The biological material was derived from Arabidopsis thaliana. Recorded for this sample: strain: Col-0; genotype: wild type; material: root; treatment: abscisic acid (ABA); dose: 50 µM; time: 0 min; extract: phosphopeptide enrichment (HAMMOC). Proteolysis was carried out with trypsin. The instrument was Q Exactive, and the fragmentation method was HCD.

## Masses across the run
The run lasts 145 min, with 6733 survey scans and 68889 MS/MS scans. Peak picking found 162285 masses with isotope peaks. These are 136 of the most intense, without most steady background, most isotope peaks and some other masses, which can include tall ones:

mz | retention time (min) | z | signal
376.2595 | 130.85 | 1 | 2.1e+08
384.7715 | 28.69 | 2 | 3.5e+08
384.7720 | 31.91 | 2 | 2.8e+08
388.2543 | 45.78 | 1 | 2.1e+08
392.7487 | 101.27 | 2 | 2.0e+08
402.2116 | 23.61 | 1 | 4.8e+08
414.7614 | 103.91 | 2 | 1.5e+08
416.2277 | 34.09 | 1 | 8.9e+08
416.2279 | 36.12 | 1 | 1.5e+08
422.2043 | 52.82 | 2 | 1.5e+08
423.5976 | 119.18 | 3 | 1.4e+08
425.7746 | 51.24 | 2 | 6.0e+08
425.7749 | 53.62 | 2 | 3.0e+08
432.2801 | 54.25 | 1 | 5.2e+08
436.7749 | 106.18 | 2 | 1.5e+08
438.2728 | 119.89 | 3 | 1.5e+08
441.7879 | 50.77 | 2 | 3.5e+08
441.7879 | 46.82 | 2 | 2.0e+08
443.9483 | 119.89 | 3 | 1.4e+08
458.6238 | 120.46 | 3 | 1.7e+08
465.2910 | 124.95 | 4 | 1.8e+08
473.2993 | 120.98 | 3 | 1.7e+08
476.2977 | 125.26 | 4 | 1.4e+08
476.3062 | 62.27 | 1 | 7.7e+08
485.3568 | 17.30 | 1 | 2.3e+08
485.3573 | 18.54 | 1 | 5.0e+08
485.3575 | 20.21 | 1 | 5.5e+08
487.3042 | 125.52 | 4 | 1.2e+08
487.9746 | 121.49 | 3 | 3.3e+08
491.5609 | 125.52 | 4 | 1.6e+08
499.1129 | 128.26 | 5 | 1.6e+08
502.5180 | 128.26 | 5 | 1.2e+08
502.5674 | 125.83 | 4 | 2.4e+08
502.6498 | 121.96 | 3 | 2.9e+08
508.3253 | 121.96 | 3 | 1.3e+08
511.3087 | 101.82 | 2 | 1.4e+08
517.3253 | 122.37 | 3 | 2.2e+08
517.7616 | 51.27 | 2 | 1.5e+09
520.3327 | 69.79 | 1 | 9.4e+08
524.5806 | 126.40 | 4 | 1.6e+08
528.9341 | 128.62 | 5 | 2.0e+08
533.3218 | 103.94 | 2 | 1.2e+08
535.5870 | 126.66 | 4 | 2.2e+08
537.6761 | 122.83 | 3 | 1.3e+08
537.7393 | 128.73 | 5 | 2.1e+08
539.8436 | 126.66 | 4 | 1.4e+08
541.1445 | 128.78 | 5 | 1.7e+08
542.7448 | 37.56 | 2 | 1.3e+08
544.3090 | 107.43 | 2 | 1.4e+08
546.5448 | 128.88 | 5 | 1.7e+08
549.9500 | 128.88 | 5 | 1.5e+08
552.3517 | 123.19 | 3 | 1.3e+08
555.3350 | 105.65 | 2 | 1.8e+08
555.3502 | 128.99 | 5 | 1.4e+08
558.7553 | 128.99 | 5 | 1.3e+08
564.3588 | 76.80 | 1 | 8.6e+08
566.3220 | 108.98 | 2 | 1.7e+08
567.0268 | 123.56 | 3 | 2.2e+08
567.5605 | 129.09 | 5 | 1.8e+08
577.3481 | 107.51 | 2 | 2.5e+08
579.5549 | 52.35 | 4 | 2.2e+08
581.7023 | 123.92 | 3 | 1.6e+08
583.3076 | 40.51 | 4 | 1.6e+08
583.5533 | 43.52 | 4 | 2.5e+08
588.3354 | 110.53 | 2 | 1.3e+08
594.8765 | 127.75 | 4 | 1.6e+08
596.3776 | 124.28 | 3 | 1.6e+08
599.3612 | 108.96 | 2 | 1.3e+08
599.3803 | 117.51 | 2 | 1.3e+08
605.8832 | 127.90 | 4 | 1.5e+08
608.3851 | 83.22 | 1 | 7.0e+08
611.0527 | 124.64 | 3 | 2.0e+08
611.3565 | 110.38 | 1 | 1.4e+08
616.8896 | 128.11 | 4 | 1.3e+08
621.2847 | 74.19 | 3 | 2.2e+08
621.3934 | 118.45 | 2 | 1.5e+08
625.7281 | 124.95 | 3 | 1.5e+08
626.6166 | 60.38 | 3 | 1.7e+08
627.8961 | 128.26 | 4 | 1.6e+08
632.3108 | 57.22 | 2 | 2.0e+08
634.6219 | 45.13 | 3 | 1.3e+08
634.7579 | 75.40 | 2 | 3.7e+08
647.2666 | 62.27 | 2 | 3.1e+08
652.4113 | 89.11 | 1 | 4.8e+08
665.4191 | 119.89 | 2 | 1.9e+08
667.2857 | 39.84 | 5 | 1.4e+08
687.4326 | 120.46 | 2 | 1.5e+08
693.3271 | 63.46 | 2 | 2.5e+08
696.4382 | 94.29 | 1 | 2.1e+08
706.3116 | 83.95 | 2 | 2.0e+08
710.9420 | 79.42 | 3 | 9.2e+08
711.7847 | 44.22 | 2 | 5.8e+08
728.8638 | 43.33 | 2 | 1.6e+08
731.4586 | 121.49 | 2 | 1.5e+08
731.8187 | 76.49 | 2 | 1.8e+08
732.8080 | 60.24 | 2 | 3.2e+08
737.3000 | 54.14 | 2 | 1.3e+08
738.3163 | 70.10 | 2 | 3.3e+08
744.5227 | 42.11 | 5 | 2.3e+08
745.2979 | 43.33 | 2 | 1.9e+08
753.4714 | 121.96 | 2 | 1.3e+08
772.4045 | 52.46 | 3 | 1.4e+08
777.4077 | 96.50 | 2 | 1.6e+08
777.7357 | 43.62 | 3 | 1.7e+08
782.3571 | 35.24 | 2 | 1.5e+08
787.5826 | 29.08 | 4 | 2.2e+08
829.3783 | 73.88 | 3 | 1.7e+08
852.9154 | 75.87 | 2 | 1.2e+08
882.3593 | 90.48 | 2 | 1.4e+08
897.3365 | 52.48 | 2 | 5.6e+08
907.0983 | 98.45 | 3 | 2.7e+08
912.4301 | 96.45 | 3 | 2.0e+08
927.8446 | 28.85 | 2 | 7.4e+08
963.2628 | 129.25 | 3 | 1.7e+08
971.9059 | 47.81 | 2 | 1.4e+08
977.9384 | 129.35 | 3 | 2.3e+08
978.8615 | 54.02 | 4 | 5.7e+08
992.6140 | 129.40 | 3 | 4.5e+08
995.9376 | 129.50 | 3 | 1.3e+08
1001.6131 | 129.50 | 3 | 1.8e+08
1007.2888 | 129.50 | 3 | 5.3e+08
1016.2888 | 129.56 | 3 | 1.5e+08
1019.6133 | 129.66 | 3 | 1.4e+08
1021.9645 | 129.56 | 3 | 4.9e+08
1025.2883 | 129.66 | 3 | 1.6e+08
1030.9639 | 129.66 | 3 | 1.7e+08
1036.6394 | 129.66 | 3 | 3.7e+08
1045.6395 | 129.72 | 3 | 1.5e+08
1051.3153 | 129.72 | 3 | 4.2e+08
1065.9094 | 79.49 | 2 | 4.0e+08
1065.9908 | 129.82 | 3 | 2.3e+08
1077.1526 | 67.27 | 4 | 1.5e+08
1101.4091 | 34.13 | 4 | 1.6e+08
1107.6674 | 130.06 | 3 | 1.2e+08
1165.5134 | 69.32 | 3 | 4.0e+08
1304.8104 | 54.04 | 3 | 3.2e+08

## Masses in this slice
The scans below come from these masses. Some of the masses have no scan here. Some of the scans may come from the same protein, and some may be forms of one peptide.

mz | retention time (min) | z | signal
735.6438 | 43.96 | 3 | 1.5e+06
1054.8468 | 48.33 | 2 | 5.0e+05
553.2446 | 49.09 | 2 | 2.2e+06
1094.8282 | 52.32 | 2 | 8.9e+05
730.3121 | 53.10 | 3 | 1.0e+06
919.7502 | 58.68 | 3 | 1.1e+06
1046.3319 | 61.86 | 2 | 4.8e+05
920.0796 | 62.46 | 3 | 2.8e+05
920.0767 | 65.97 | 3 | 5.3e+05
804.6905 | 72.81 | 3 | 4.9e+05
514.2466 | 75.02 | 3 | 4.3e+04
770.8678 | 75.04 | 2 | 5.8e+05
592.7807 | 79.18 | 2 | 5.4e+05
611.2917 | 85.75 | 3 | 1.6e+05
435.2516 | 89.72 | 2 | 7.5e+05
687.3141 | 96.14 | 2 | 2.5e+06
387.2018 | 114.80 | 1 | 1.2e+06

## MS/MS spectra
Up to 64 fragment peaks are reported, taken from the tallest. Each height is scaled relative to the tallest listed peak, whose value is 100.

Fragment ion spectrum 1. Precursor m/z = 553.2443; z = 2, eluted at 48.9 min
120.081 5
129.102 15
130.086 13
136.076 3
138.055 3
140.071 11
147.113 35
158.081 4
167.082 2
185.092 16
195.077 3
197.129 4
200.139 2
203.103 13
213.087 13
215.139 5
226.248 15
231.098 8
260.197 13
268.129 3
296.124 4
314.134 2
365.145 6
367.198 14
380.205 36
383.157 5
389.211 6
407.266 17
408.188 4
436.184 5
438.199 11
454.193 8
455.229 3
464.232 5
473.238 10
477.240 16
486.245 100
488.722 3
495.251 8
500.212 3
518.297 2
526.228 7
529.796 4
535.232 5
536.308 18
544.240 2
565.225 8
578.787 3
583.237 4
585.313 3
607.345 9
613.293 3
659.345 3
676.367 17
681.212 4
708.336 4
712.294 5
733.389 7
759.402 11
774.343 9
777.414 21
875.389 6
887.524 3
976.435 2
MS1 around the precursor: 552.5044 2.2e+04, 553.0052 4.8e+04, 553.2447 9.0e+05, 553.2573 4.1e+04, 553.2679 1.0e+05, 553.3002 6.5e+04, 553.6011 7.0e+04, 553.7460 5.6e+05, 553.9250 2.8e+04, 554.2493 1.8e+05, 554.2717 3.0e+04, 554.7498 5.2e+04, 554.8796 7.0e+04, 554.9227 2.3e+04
Marked peaks: 147.113: y1 +K | 260.197: y2 +L | 407.266: y3 +F | 536.308: y4 +E | 607.345: y5 +A | 774.343: y6 +S[Phospho] | 875.389: y7 +T | 438.199: y7++ | 976.435: y8 +T | 488.722: y8++ | 231.098: b2 +ET | 129.102: y1-H2O | 130.086: y1-NH3 | 518.297: y4-H2O | 676.367: y6-H3PO4 | 777.414: y7-H3PO4 | 389.211: y7-H3PO4++ | 213.087: b2-H2O | 314.134: b3-H2O | 681.212: b6-H2O | 203.103: a2 | 544.240: precursor-H2O++ | 120.081: immonium F
Top candidate: ETTS[Phospho]AEFLK (0.99)
From: RRM domain-containing protein (C24_LOCUS24044, A0A5S9Y9L8)

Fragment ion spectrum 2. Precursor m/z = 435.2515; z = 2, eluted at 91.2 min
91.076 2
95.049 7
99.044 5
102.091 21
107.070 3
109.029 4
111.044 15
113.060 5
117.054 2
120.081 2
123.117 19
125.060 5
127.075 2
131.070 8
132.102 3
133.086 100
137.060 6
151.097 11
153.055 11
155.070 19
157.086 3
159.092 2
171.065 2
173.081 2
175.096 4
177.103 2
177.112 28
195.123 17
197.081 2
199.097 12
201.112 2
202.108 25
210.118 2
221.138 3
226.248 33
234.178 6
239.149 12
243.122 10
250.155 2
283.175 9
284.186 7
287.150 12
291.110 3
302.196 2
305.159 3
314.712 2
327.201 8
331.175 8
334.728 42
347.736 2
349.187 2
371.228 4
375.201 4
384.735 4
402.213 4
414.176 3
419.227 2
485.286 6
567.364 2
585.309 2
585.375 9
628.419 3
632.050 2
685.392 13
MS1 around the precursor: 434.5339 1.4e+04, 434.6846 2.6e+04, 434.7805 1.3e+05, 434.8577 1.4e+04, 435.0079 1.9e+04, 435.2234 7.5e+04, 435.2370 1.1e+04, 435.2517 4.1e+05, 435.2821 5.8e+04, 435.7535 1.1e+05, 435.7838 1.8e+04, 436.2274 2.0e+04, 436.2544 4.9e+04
Marked peaks: -
Top candidate: unidentified

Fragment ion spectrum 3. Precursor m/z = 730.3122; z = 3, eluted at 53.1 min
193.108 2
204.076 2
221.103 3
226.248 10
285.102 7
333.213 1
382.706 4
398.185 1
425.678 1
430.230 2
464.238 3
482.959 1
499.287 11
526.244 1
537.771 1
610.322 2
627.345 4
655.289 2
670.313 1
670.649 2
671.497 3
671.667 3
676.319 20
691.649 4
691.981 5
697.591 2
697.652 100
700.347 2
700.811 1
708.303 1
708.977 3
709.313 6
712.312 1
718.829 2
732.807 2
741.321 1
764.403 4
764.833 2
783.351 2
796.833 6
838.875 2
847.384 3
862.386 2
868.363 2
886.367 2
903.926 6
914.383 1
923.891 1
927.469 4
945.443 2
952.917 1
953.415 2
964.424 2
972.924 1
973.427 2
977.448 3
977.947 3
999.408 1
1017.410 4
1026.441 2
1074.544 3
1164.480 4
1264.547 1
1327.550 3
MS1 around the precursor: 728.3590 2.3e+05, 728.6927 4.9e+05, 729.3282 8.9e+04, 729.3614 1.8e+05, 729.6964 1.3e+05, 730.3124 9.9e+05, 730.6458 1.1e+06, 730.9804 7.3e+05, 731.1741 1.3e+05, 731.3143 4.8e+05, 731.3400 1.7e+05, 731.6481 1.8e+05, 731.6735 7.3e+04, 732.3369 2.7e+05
Marked peaks: 333.213: y3 +SVK | 862.386: y7 | 952.917: y16++ | 1026.441: y17++ +M[Oxidation] | 285.102: b2 +HM[Oxidation] | 398.185: b3 +I | 526.244: b4 +Q | 655.289: b5 +E | 712.312: b6 +G | 886.367: b8 +SS | 1017.410: b9 +M | 1164.480: b10 +F | 1327.550: b11 +Y | 732.807: b12++ +H | 796.833: b13++ +Q | 499.287: y5-H3PO4 | 627.345: y6-H3PO4 | 708.303: y6-NH3 | 764.403: y7-H3PO4 | 382.706: y7-H3PO4++ | 927.469: y8-H3PO4 | 464.238: y8-H3PO4++ | 1074.544: y9-H3PO4 | 537.771: y9-H3PO4++ | 718.829: y13-H3PO4++ | 783.351: y14-H3PO4++ | 847.384: y15-H3PO4++ | 903.926: y16-H3PO4++ | 977.448: y17-H3PO4++ | 221.103: b2-CH4SO | 868.363: b8-H2O | 953.415: b9-CH4SO | 999.408: b9-H2O | 972.924: b17-H3PO4++ | 697.652: precursor-H3PO4+++ | 708.977: precursor-CH4SO+++ | 709.313: precursor-CH4SO+++ iso1 | 973.427: b17-H3PO4++ iso1 | 977.947: y17-H3PO4++ iso1
Top candidate: HM[Oxidation]IQEGSSMFYHQPS[Phospho]SVK (0.85); alternatively HM[Oxidation]IQEGSSMFYHQPSS[Phospho]VK (0.10)
These differ only in where the modification sits.
From: Scarecrow-like protein 5 (SCL5, Q8H125)

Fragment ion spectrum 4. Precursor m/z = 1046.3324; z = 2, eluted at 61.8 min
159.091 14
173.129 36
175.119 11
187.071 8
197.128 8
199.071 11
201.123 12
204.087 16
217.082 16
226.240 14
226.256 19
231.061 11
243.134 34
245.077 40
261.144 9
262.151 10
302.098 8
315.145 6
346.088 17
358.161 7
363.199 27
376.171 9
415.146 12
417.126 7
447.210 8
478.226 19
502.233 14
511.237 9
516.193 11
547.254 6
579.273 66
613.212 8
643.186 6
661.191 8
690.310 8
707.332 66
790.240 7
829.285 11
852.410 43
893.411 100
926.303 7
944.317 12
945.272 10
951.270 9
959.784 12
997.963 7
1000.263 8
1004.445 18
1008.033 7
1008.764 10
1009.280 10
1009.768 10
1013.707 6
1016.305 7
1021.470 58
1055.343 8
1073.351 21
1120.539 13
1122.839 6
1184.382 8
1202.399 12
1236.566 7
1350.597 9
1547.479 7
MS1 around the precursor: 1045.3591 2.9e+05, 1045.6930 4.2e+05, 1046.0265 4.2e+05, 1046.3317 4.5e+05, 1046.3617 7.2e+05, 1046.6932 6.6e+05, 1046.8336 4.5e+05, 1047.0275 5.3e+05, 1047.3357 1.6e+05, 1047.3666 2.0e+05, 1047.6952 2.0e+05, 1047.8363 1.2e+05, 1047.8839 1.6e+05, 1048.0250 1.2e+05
Marked peaks: 261.144: y2 +EL | 376.171: y3 +D | 447.210: y4 +A | 199.071: b2 +[Gln->pyro-Glu]-QS | 415.146: b4 +SE | 516.193: b5 +T | 243.134: y2-H2O | 358.161: y3-H2O | 613.212: b6-H2O | 829.285: b8-H3PO4 | 944.317: b9-H3PO4 | 1073.351: b10-H3PO4 | 1202.399: b11-H3PO4 | 1547.479: b14-H3PO4
Top candidate: [Gln->pyro-Glu]-QSSETDS[Phospho]EDEEDDDADEL (0.95)
From: Uncharacterized protein T8D8.4 (T8D8.4, Q9C8E9)

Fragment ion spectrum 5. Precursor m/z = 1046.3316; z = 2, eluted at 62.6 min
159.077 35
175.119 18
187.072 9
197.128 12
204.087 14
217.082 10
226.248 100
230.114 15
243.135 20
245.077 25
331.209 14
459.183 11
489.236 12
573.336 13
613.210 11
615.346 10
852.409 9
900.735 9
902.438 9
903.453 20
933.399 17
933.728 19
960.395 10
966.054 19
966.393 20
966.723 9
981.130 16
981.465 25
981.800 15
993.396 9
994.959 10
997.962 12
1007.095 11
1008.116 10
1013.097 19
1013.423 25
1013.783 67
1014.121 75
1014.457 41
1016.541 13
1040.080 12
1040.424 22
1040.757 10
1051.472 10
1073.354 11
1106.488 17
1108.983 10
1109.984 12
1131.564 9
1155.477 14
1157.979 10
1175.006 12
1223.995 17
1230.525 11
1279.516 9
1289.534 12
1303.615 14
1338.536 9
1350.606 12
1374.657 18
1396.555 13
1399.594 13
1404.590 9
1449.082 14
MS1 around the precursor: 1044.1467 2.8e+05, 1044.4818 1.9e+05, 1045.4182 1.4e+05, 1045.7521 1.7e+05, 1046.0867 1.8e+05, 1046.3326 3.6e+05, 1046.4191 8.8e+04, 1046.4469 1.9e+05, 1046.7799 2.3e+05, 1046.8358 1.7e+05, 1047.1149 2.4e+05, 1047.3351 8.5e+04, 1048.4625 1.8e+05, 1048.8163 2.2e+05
Marked peaks: 243.135: y2-H2O | 613.210: b6-H2O | 1073.354: b10-H3PO4
Top candidate: [Gln->pyro-Glu]-QSSETDS[Phospho]EDEEDDDADEL (0.25); alternatively [Gln->pyro-Glu]-QSSET[Phospho]DSEDEEDDDADEL (0.20); alternatively [Gln->pyro-Glu]-QSS[Phospho]ETDSEDEEDDDADEL (0.10)
These differ only in where the modification sits.
From: Uncharacterized protein T8D8.4 (T8D8.4, Q9C8E9), if the peptide is right

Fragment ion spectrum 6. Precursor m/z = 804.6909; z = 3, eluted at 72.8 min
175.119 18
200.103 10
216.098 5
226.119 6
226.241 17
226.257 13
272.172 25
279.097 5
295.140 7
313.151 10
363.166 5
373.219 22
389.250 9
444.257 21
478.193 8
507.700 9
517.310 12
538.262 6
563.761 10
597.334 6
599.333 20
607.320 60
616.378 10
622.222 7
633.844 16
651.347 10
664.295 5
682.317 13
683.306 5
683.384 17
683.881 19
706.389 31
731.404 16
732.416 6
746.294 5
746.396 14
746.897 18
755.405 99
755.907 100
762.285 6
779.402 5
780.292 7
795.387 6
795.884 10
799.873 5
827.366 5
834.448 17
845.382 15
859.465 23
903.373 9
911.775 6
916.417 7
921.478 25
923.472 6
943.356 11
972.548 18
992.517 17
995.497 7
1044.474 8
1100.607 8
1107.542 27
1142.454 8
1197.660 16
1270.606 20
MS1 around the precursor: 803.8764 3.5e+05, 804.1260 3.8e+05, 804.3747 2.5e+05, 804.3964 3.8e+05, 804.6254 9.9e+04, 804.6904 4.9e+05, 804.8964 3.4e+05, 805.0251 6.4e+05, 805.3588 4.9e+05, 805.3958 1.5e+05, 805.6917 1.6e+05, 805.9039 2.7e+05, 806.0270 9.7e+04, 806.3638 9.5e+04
Marked peaks: 175.119: y1 +R | 272.172: y2 +P | 373.219: y3 +T | 444.257: y4 +A | 607.320: y5 +Y | 706.389: y6 +V | 834.448: y7 +Q | 921.478: y8 +S | 992.517: y9 +A | 1107.542: y10 +D | 1270.606: y11 +Y | 622.222: b5 | 780.292: b7 +SA | 943.356: b8 +Y | 1142.454: b10 +AQ | 682.317: b7-H3PO4 | 762.285: b7-H2O | 845.382: b8-H3PO4 | 916.417: b9-H3PO4 | 1044.474: b10-H3PO4 | 295.140: int. QSP-H2O | 313.151: int. QSP | 363.166: int. YAQ | 478.193: int. AQYD
Top candidate: T[Phospho]QSPQSAYAQYDASQVYATPR (0.50); alternatively TQS[Phospho]PQSAYAQYDASQVYATPR (0.50)
These differ only in where the modification sits.
From: Putative DNA-directed RNA polymerase (T5L19.200, Q9T0G5)

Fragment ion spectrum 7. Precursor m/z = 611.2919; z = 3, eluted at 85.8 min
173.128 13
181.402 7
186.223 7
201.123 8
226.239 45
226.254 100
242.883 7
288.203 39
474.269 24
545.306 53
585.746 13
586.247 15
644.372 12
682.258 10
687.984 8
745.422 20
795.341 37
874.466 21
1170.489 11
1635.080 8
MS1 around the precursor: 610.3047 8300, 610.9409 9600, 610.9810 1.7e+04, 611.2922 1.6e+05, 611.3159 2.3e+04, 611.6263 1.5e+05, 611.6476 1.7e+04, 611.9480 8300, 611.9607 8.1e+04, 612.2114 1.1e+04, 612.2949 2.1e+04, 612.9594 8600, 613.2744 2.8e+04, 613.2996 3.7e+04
Marked peaks: 288.203: y2 +IR | 474.269: y4 +AD | 545.306: y5 +A | 644.372: y6 +V | 745.422: y7 +T | 874.466: y8 +E | 682.258: b5 | 795.341: b6 +L | 1170.489: b9-H2O | 585.746: b9-H2O++ | 173.128: int. TV-CO | 201.123: int. TV | 586.247: b9-H2O++ iso1
Top candidate: TRS[Phospho]EQLYETVAADIR (0.80); alternatively T[Phospho]RSEQLYETVAADIR (0.20)
These differ only in where the modification sits.
From: ABC transporter G family member 22 (ABCG22, Q93YS4)

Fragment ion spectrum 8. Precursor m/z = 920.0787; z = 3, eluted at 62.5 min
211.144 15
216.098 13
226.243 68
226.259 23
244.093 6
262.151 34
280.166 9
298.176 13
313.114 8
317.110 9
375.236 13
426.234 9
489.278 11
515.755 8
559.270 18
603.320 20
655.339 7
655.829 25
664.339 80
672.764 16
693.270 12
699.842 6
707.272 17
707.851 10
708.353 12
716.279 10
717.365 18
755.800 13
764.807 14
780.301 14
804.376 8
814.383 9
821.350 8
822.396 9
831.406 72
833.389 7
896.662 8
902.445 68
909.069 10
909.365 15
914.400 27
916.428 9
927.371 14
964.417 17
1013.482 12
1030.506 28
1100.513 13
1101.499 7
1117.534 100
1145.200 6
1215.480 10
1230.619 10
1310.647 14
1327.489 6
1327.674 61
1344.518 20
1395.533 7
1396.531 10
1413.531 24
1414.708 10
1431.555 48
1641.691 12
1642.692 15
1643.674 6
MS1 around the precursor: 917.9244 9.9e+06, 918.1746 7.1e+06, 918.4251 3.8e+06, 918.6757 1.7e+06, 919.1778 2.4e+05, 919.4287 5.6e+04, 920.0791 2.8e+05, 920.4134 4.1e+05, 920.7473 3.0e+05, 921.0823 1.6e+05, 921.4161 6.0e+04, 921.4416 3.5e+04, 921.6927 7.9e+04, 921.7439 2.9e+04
Marked peaks: 262.151: y2 +SR | 375.236: y3 +L | 489.278: y4 +N | 603.320: y5 +N | 717.365: y6 +N | 831.406: y7 +N | 902.445: y8 +A | 1030.506: y9 +Q | 515.755: y9++ | 1117.534: y10 +S | 559.270: y10++ | 1230.619: y11 +I | 1327.674: y12 +P | 664.339: y12++ | 1414.708: y13 +S | 707.851: y13++ | 916.428: y17++ | 317.110: b3 +N[Deamidated]NS | 693.270: b7 | 780.301: b8 +S | 927.371: b9 +F | 1215.480: b12 +SSN | 1344.518: b13 +E | 1431.555: b14 +S | 1641.691: b16 +PI | 814.383: y7-NH3 | 1013.482: y9-NH3 | 1100.513: y10-NH3 | 1310.647: y12-NH3 | 655.339: y12-H2O++ | 655.829: y12-NH3++ | 909.365: b9-H2O | 1327.489: b13-NH3 | 1413.531: b14-H2O | 914.400: precursor-NH3+++ | 211.144: int. PI | 216.098: int. SQ | 244.093: int. NE | 280.166: int. SPI-H2O | 298.176: int. SPI | 426.234: int. PISQ | 708.353: y13++ iso1 | 1642.692: b16 iso1
Top candidate: N[Deamidated]NSSSTTSFSSNESPISQANNNNLSR (0.70); alternatively NN[Deamidated]SSSTTSFSSNESPISQANNNNLSR (0.30)
These differ only in where the modification sits.
From: Scarecrow-like protein 5 (SCL5, Q8H125)

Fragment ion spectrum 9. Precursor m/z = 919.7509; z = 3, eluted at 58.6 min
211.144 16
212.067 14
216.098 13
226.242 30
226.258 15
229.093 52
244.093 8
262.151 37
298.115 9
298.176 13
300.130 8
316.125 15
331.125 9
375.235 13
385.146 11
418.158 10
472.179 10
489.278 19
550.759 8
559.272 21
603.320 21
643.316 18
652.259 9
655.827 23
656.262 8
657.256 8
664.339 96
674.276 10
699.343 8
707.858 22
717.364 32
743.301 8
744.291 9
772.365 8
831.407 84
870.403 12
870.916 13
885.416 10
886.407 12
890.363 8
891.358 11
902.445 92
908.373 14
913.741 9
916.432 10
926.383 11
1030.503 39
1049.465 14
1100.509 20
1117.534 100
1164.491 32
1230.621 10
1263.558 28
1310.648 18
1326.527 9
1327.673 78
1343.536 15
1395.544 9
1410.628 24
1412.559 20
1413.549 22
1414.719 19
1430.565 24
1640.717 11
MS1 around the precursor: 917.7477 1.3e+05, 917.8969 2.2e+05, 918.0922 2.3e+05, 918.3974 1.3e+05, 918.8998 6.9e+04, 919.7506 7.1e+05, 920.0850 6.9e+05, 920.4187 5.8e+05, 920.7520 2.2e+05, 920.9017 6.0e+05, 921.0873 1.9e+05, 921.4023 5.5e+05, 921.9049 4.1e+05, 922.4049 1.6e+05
Marked peaks: 262.151: y2 +SR | 375.235: y3 +L | 489.278: y4 +N | 603.320: y5 +N | 717.364: y6 +N | 831.407: y7 +N | 902.445: y8 +A | 1030.503: y9 +Q | 1117.534: y10 +S | 559.272: y10++ | 1230.621: y11 +I | 1327.673: y12 +P | 664.339: y12++ | 707.858: y13++ +S | 916.432: y17++ | 229.093: b2 +NN | 316.125: b3 +S | 926.383: b9 | 1343.536: b13 | 1430.565: b14 +S | 1640.717: b16 +PI | 885.416: y8-NH3 | 1100.509: y10-NH3 | 550.759: y10-NH3++ | 1310.648: y12-NH3 | 655.827: y12-NH3++ | 212.067: b2-NH3 | 298.115: b3-H2O | 385.146: b4-H2O | 472.179: b5-H2O | 674.276: b7-H2O | 908.373: b9-H2O | 1412.559: b14-H2O | 1413.549: b14-NH3 | 913.741: precursor-H2O+++ | 211.144: int. PI | 216.098: int. SQ | 244.093: int. NE | 298.176: int. SPI | 300.130: int. ANN | 331.125: int. SNE | 418.158: int. SSNE
Top candidate: NNSSSTTSFSSNESPISQANNNNLSR (0.99)
From: Scarecrow-like protein 5 (SCL5, Q8H125)

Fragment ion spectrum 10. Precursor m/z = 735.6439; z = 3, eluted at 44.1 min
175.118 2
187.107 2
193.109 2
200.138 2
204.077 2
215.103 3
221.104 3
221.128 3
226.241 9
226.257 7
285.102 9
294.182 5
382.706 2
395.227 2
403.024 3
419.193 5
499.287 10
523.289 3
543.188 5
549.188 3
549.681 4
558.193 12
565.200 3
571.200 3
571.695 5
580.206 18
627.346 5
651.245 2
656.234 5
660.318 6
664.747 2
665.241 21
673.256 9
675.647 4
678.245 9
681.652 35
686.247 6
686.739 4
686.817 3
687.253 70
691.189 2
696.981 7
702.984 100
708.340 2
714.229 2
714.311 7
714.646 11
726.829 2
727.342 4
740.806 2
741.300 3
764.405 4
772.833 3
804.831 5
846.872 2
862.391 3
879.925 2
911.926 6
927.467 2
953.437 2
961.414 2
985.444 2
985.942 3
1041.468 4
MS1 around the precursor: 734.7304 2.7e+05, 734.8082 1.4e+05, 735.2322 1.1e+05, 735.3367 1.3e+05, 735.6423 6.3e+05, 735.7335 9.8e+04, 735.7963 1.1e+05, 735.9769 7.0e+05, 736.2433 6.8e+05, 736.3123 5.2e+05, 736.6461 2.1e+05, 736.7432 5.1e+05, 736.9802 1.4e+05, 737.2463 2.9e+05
Marked peaks: 862.391: y7 | 285.102: b2 +HM[Oxidation] | 740.806: b12++ | 804.831: b13++ +Q | 499.287: y5-H3PO4 | 627.346: y6-H3PO4 | 764.405: y7-H3PO4 | 382.706: y7-H3PO4++ | 927.467: y8-H3PO4 | 726.829: y13-H3PO4++ | 911.926: y16-H3PO4++ | 985.444: y17-H3PO4++ | 221.104: b2-CH4SO | 702.984: precursor-H3PO4+++ | 714.311: precursor-CH4SO+++ | 714.646: precursor-CH4SO+++ iso1 | 985.942: y17-H3PO4++ iso1
Top candidate: HM[Oxidation]IQEGSSM[Oxidation]FYHQPSS[Phospho]VK (0.45); alternatively HM[Oxidation]IQEGSSM[Oxidation]FYHQPS[Phospho]SVK (0.45)
These differ only in where the modification sits.
From: Scarecrow-like protein 5 (SCL5, Q8H125)

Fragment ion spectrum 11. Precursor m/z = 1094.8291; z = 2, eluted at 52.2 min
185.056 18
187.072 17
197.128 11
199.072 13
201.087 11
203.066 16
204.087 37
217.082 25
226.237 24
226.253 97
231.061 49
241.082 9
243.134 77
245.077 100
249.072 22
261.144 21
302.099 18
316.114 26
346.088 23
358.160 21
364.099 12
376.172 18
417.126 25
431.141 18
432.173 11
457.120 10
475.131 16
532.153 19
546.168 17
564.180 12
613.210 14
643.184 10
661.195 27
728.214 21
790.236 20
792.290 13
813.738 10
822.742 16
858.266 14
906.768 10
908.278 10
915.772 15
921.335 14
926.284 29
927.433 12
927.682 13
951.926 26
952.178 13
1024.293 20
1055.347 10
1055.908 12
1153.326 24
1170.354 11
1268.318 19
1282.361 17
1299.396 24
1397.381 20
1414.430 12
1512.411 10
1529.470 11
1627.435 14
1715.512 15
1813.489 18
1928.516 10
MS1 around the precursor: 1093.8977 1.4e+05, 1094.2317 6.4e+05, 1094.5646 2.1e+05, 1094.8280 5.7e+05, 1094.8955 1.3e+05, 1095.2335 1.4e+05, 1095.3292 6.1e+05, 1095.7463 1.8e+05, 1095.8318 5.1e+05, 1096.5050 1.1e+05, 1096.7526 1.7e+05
Marked peaks: 261.144: y2 +EL | 376.172: y3 +D | 792.290: y7 | 921.335: y8 +E | 432.173: b4 | 728.214: b6 +T[Phospho]D | 1268.318: b10 | 1397.381: b11 +E | 1627.435: b13 +DD | 1813.489: b15 +DA | 1928.516: b16 +D | 243.134: y2-H2O | 358.160: y3-H2O | 199.072: b2-NH3 | 926.284: b8-H3PO4 | 1170.354: b10-H3PO4 | 1299.396: b11-H3PO4 | 1414.430: b12-H3PO4 | 1715.512: b15-H3PO4 | 302.099: int. DDA | 316.114: int. ADE | 346.088: int. DDD | 417.126: int. DDDA | 431.141: int. DADE | 475.131: int. EDDD
Top candidate: QSSET[Phospho]DS[Phospho]EDEEDDDADEL (0.90); alternatively QSS[Phospho]ETDS[Phospho]EDEEDDDADEL (0.05)
These differ only in where the modification sits.
From: Uncharacterized protein T8D8.4 (T8D8.4, Q9C8E9)

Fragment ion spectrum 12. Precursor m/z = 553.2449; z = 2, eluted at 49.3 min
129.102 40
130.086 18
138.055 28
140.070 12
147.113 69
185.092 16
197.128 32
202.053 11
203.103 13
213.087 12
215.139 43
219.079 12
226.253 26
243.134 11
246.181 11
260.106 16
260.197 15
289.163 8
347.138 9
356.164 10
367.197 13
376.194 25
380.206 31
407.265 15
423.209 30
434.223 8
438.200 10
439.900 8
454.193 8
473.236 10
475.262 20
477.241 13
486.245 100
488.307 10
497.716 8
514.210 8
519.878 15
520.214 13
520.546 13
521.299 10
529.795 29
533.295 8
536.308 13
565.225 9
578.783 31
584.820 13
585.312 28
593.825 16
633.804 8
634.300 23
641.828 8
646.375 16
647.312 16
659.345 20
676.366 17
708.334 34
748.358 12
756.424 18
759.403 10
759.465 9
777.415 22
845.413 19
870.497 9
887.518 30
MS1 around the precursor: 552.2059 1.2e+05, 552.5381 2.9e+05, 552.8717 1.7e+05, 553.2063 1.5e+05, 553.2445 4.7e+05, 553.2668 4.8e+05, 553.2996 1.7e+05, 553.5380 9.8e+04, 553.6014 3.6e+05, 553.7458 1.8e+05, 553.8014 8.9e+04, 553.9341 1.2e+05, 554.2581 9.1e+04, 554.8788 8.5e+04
Same precursor as scan 1 and at about the same time. Shared peaks include that scan's y1, y2, y3, y4 and y7++.
Marked peaks: 147.113: y1 +K | 260.197: y2 +L | 407.265: y3 +F | 536.308: y4 +E | 438.200: y7++ +TS[Phospho]A | 129.102: y1-H2O | 130.086: y1-NH3 | 676.366: y6-H3PO4 | 777.415: y7-H3PO4 | 213.087: b2-H2O | 203.103: a2
Top candidate: ETTS[Phospho]AEFLK (0.95)
From: RRM domain-containing protein (C24_LOCUS24044, A0A5S9Y9L8)

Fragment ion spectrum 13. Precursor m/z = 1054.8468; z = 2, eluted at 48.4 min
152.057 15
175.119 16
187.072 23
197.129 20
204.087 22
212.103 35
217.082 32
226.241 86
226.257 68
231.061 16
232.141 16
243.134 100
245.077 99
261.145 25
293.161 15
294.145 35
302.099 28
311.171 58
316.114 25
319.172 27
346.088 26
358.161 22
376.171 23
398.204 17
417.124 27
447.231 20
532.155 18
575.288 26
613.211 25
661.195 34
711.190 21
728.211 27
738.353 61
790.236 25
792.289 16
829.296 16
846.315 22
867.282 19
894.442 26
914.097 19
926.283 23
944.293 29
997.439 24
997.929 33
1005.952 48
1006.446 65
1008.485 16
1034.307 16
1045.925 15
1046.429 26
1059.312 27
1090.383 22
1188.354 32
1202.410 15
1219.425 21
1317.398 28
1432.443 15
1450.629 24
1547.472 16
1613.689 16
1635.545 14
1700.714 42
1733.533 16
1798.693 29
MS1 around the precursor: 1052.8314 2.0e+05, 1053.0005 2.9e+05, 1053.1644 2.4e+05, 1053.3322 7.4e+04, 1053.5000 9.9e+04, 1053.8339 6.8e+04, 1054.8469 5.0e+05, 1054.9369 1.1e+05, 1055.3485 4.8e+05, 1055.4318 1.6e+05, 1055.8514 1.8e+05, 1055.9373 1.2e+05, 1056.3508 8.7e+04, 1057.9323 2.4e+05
Marked peaks: 261.145: y2 +EL | 376.171: y3 +D | 792.289: y7 | 728.211: b6 | 944.293: b8 +SE | 1059.312: b9 +D | 1188.354: b10 +E | 1317.398: b11 +E | 1432.443: b12 +D | 1547.472: b13 +D | 1733.533: b15 +DA | 243.134: y2-H2O | 358.161: y3-H2O | 711.190: b6-NH3 | 846.315: b8-H3PO4 | 926.283: b8-H2O | 1090.383: b10-H3PO4 | 1219.425: b11-H3PO4 | 1635.545: b15-H3PO4 | 302.099: int. DDA | 316.114: int. ADE | 346.088: int. DDD | 417.124: int. DDDA
Top candidate: QSS[Phospho]ETDSEDEEDDDADEL (0.45); alternatively QS[Phospho]SETDSEDEEDDDADEL (0.30); alternatively QSSET[Phospho]DSEDEEDDDADEL (0.20)
These differ only in where the modification sits.
From: Uncharacterized protein T8D8.4 (T8D8.4, Q9C8E9)

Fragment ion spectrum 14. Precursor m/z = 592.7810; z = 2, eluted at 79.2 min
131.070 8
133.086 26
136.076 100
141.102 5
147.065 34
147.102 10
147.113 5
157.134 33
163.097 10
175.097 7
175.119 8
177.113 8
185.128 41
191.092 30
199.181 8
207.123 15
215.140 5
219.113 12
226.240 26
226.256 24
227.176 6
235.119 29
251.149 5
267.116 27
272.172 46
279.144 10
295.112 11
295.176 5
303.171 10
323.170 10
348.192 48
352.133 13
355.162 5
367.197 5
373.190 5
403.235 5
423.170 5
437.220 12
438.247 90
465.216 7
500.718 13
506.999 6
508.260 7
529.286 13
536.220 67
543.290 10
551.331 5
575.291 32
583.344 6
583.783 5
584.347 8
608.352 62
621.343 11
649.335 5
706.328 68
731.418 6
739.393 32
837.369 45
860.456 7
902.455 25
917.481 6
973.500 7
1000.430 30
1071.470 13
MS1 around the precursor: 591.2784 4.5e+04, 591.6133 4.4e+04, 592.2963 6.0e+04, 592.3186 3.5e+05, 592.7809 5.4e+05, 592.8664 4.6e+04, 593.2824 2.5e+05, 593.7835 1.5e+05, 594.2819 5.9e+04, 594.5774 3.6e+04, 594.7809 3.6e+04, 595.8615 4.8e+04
Marked peaks: 175.119: y1 +R | 272.172: y2 +P | 536.220: y4 +PS[Phospho] | 706.328: y6 +GI | 837.369: y7 +M | 1000.430: y8 +Y | 500.718: y8++ | 1071.470: y9 +A | 185.128: b2 +LA | 348.192: b3 +Y | 649.335: b6 +MGI | 438.247: y4-H3PO4 | 551.331: y5-H3PO4 | 608.352: y6-H3PO4 | 739.393: y7-H3PO4 | 902.455: y8-H3PO4 | 973.500: y9-H3PO4 | 157.134: a2 | 621.343: a6 | 267.116: int. YM-CO | 295.112: int. YM | 352.133: int. YMG | 423.170: int. AYMG | 465.216: int. YMGI | 136.076: immonium Y
Top candidate: LAYMGIPS[Phospho]PR (0.99)
From: IQ domain-containing protein IQM1 (IQM1, O82645) (or a close relative)

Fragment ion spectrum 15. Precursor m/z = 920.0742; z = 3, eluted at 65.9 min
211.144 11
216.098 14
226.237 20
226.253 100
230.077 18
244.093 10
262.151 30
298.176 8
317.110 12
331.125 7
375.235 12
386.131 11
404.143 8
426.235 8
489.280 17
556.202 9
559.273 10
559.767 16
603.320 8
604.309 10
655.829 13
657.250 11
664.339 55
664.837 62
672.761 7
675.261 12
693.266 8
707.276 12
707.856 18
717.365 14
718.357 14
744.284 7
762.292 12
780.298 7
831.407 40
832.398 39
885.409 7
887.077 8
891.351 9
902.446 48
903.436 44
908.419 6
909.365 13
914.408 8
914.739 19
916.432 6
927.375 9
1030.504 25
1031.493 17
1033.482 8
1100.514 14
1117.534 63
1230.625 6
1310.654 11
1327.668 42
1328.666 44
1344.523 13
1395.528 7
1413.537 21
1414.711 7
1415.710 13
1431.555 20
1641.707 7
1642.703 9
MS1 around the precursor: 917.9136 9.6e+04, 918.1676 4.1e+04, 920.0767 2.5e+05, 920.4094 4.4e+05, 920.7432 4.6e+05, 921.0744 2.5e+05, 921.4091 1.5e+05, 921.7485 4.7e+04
Compared with scan 9, the neutral mass is about 0.97 Da heavier. The peaks in common include scan 9's y9, y10, y10++, y11, y12, y12++, y13++ and y17++. Shifted by that mass: that scan's b13 to 1344.523, b14 to 1431.555, b16 to 1641.707.
Marked peaks: 262.151: y2 +SR | 375.235: y3 +L | 489.280: y4 +N | 603.320: y5 +N | 717.365: y6 +N | 831.407: y7 +N | 902.446: y8 +A | 1030.504: y9 +Q | 1117.534: y10 +S | 559.273: y10++ | 1230.625: y11 +I | 1327.668: y12 +P | 664.339: y12++ | 1414.711: y13 +S | 707.856: y13++ | 916.432: y17++ | 1033.482: y19++ +SF | 230.077: b2 +N[Deamidated]N | 317.110: b3 +S | 404.143: b4 +S | 693.266: b7 +STT | 780.298: b8 +S | 927.375: b9 +F | 1344.523: b13 | 1431.555: b14 +S | 1641.707: b16 +PI | 885.409: y8-NH3 | 1100.514: y10-NH3 | 1310.654: y12-NH3 | 655.829: y12-NH3++ | 386.131: b4-H2O | 675.261: b7-H2O | 762.292: b8-H2O | 909.365: b9-H2O | 1413.537: b14-H2O | 914.408: precursor-NH3+++ | 211.144: int. PI | 216.098: int. SQ | 244.093: int. NE | 298.176: int. SPI | 331.125: int. SNE | 426.235: int. PISQ | 664.837: y12++ iso1 | 914.739: precursor-NH3+++ iso1 | 1328.666: y12 iso1 | 1642.703: b16 iso1
Top candidate: N[Deamidated]NSSSTTSFSSNESPISQANNNNLSR (0.80); alternatively NN[Deamidated]SSSTTSFSSNESPISQANNNNLSR (0.20)
These differ only in where the modification sits.
From: Scarecrow-like protein 5 (SCL5, Q8H125)

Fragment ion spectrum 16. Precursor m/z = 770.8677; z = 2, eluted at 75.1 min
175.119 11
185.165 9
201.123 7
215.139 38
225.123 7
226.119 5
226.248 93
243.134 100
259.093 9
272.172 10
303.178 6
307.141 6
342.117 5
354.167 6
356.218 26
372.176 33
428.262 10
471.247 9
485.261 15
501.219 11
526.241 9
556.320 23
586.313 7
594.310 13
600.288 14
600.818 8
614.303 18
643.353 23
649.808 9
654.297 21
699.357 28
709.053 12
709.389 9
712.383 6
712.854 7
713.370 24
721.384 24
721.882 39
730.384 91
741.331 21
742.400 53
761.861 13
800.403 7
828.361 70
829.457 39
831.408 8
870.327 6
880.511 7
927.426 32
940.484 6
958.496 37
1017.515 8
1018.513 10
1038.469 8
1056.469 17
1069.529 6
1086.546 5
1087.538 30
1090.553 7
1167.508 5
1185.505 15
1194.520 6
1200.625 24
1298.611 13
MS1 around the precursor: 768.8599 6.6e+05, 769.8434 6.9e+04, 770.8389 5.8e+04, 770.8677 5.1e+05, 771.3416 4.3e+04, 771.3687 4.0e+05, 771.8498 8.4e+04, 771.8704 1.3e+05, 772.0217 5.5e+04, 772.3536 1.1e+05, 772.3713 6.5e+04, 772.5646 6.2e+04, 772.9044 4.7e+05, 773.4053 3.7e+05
Marked peaks: 175.119: y1 +R | 342.117: y2 +S[Phospho] | 526.241: y4 +AL | 654.297: y6 +GA | 741.331: y7 +S | 828.361: y8 +S | 927.426: y9 +V | 1056.469: y10 +E | 1185.505: y11 +E | 1298.611: y12 +L | 649.808: y12++ | 243.134: b2 +LE | 356.218: b3 +L | 485.261: b4 +E | 614.303: b5 +E | 713.370: b6 +V | 800.403: b7 +S | 1086.546: b11 | 428.262: y4-H3PO4 | 556.320: y6-H3PO4 | 643.353: y7-H3PO4 | 730.384: y8-H3PO4 | 829.457: y9-H3PO4 | 958.496: y10-H3PO4 | 1038.469: y10-H2O | 1087.538: y11-H3PO4 | 1167.508: y11-H2O | 1200.625: y12-H3PO4 | 600.818: y12-H3PO4++ | 225.123: b2-H2O | 215.139: a2 | 721.882: precursor-H3PO4++ | 761.861: precursor-H2O++ | 259.093: int. EE | 354.167: int. ELE-H2O | 372.176: int. ELE | 471.247: int. LEEV | 501.219: int. ELEE
Top candidate: LELEEVSSGAALS[Phospho]R (0.99)
From: ABC transporter G family member 22 (ABCG22, Q93YS4)

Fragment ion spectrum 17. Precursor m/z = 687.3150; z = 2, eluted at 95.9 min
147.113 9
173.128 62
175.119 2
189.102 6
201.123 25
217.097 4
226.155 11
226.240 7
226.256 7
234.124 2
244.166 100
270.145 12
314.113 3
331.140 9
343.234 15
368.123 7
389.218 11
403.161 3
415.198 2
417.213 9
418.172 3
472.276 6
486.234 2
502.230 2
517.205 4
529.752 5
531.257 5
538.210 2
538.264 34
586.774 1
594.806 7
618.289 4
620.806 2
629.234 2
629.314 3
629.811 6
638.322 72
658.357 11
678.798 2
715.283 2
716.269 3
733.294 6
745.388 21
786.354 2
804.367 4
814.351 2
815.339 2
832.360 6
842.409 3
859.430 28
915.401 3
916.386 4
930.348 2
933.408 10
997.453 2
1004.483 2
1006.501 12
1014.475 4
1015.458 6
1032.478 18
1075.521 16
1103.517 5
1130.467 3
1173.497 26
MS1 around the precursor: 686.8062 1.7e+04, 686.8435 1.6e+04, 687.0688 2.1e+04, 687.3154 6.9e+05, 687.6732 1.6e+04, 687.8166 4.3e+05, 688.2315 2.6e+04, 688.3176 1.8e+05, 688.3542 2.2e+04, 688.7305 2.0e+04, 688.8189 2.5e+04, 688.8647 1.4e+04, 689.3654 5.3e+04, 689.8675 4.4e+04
Marked peaks: 147.113: y1 +K | 244.166: y2 +P | 343.234: y3 +V | 472.276: y4 +E | 658.357: y5 +W | 745.388: y6 +S | 859.430: y7 +N | 1006.501: y8 +F | 1173.497: y9 +S[Phospho] | 201.123: b2 +SL | 368.123: b3 +S[Phospho] | 629.234: b5 +FN | 716.269: b6 +S | 226.155: y2-H2O | 842.409: y7-NH3 | 1075.521: y9-H3PO4 | 538.264: y9-H3PO4++ | 594.806: y10-H3PO4++ | 270.145: b3-H3PO4 | 417.213: b4-H3PO4 | 531.257: b5-H3PO4 | 618.289: b6-H3PO4 | 804.367: b7-H3PO4 | 933.408: b8-H3PO4 | 1032.478: b9-H3PO4 | 173.128: a2 | 638.322: precursor-H3PO4++ | 678.798: precursor-NH3++ | 403.161: int. SWE | 415.198: int. WEV | 502.230: int. SWEV | 517.205: int. NSWE
Top candidate: SLS[Phospho]FNSWEVPK (0.90)
From: IQ domain-containing protein IQM1 (IQM1, O82645)

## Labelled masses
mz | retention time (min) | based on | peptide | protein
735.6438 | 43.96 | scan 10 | HM[Oxidation]IQEGSSM[Oxidation]FYHQPSS[Phospho]VK (site uncertain) | SCL5
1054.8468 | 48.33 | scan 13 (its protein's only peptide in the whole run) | QSS[Phospho]ETDSEDEEDDDADEL (site uncertain) | T8D8.4 (rests on one peptide)
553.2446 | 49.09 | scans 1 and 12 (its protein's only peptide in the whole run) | ETTS[Phospho]AEFLK | RRM domain-containing protein (A0A5S9Y9L8) (rests on one peptide)
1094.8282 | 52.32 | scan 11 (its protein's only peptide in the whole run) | QSSET[Phospho]DS[Phospho]EDEEDDDADEL (site uncertain) | T8D8.4 (rests on one peptide)
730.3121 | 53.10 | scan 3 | HM[Oxidation]IQEGSSMFYHQPS[Phospho]SVK (site uncertain) | SCL5
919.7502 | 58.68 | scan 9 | NNSSSTTSFSSNESPISQANNNNLSR | SCL5
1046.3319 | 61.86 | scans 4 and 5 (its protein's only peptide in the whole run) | [Gln->pyro-Glu]-QSSETDS[Phospho]EDEEDDDADEL | T8D8.4 (rests on one peptide)
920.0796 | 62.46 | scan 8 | N[Deamidated]NSSSTTSFSSNESPISQANNNNLSR (site uncertain) | SCL5
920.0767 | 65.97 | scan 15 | N[Deamidated]NSSSTTSFSSNESPISQANNNNLSR (site uncertain) | SCL5
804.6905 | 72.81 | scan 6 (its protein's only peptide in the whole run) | T[Phospho]QSPQSAYAQYDASQVYATPR (site uncertain) | T5L19.200 (rests on one peptide)
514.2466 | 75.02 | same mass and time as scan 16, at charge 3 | LELEEVSSGAALS[Phospho]R | ABCG22
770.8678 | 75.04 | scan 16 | LELEEVSSGAALS[Phospho]R | ABCG22
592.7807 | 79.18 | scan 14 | LAYMGIPS[Phospho]PR | IQM1 (or a close relative)
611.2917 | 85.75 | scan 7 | TRS[Phospho]EQLYETVAADIR (site uncertain) | ABCG22
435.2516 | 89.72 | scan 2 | not assigned | -
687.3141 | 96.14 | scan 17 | SLS[Phospho]FNSWEVPK | IQM1
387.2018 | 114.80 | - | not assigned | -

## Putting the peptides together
- Scans 3, 8, 9, 10 and 15: 2 peptides of Scarecrow-like protein 5 (SCL5, Q8H125). These scans cover residues 78-95 and 126-151 of its 597 residues.
- Scans 7 and 16: 2 peptides of ABC transporter G family member 22 (ABCG22, Q93YS4). These scans cover residues 15-29 and 87-100 of its 751 residues.
- Scans 14 and 17: 2 peptides of IQ domain-containing protein IQM1 (IQM1, O82645). These scans cover residues 43-53 and 475-484 of its 488 residues. 1 of the peptides could also come from a close relative.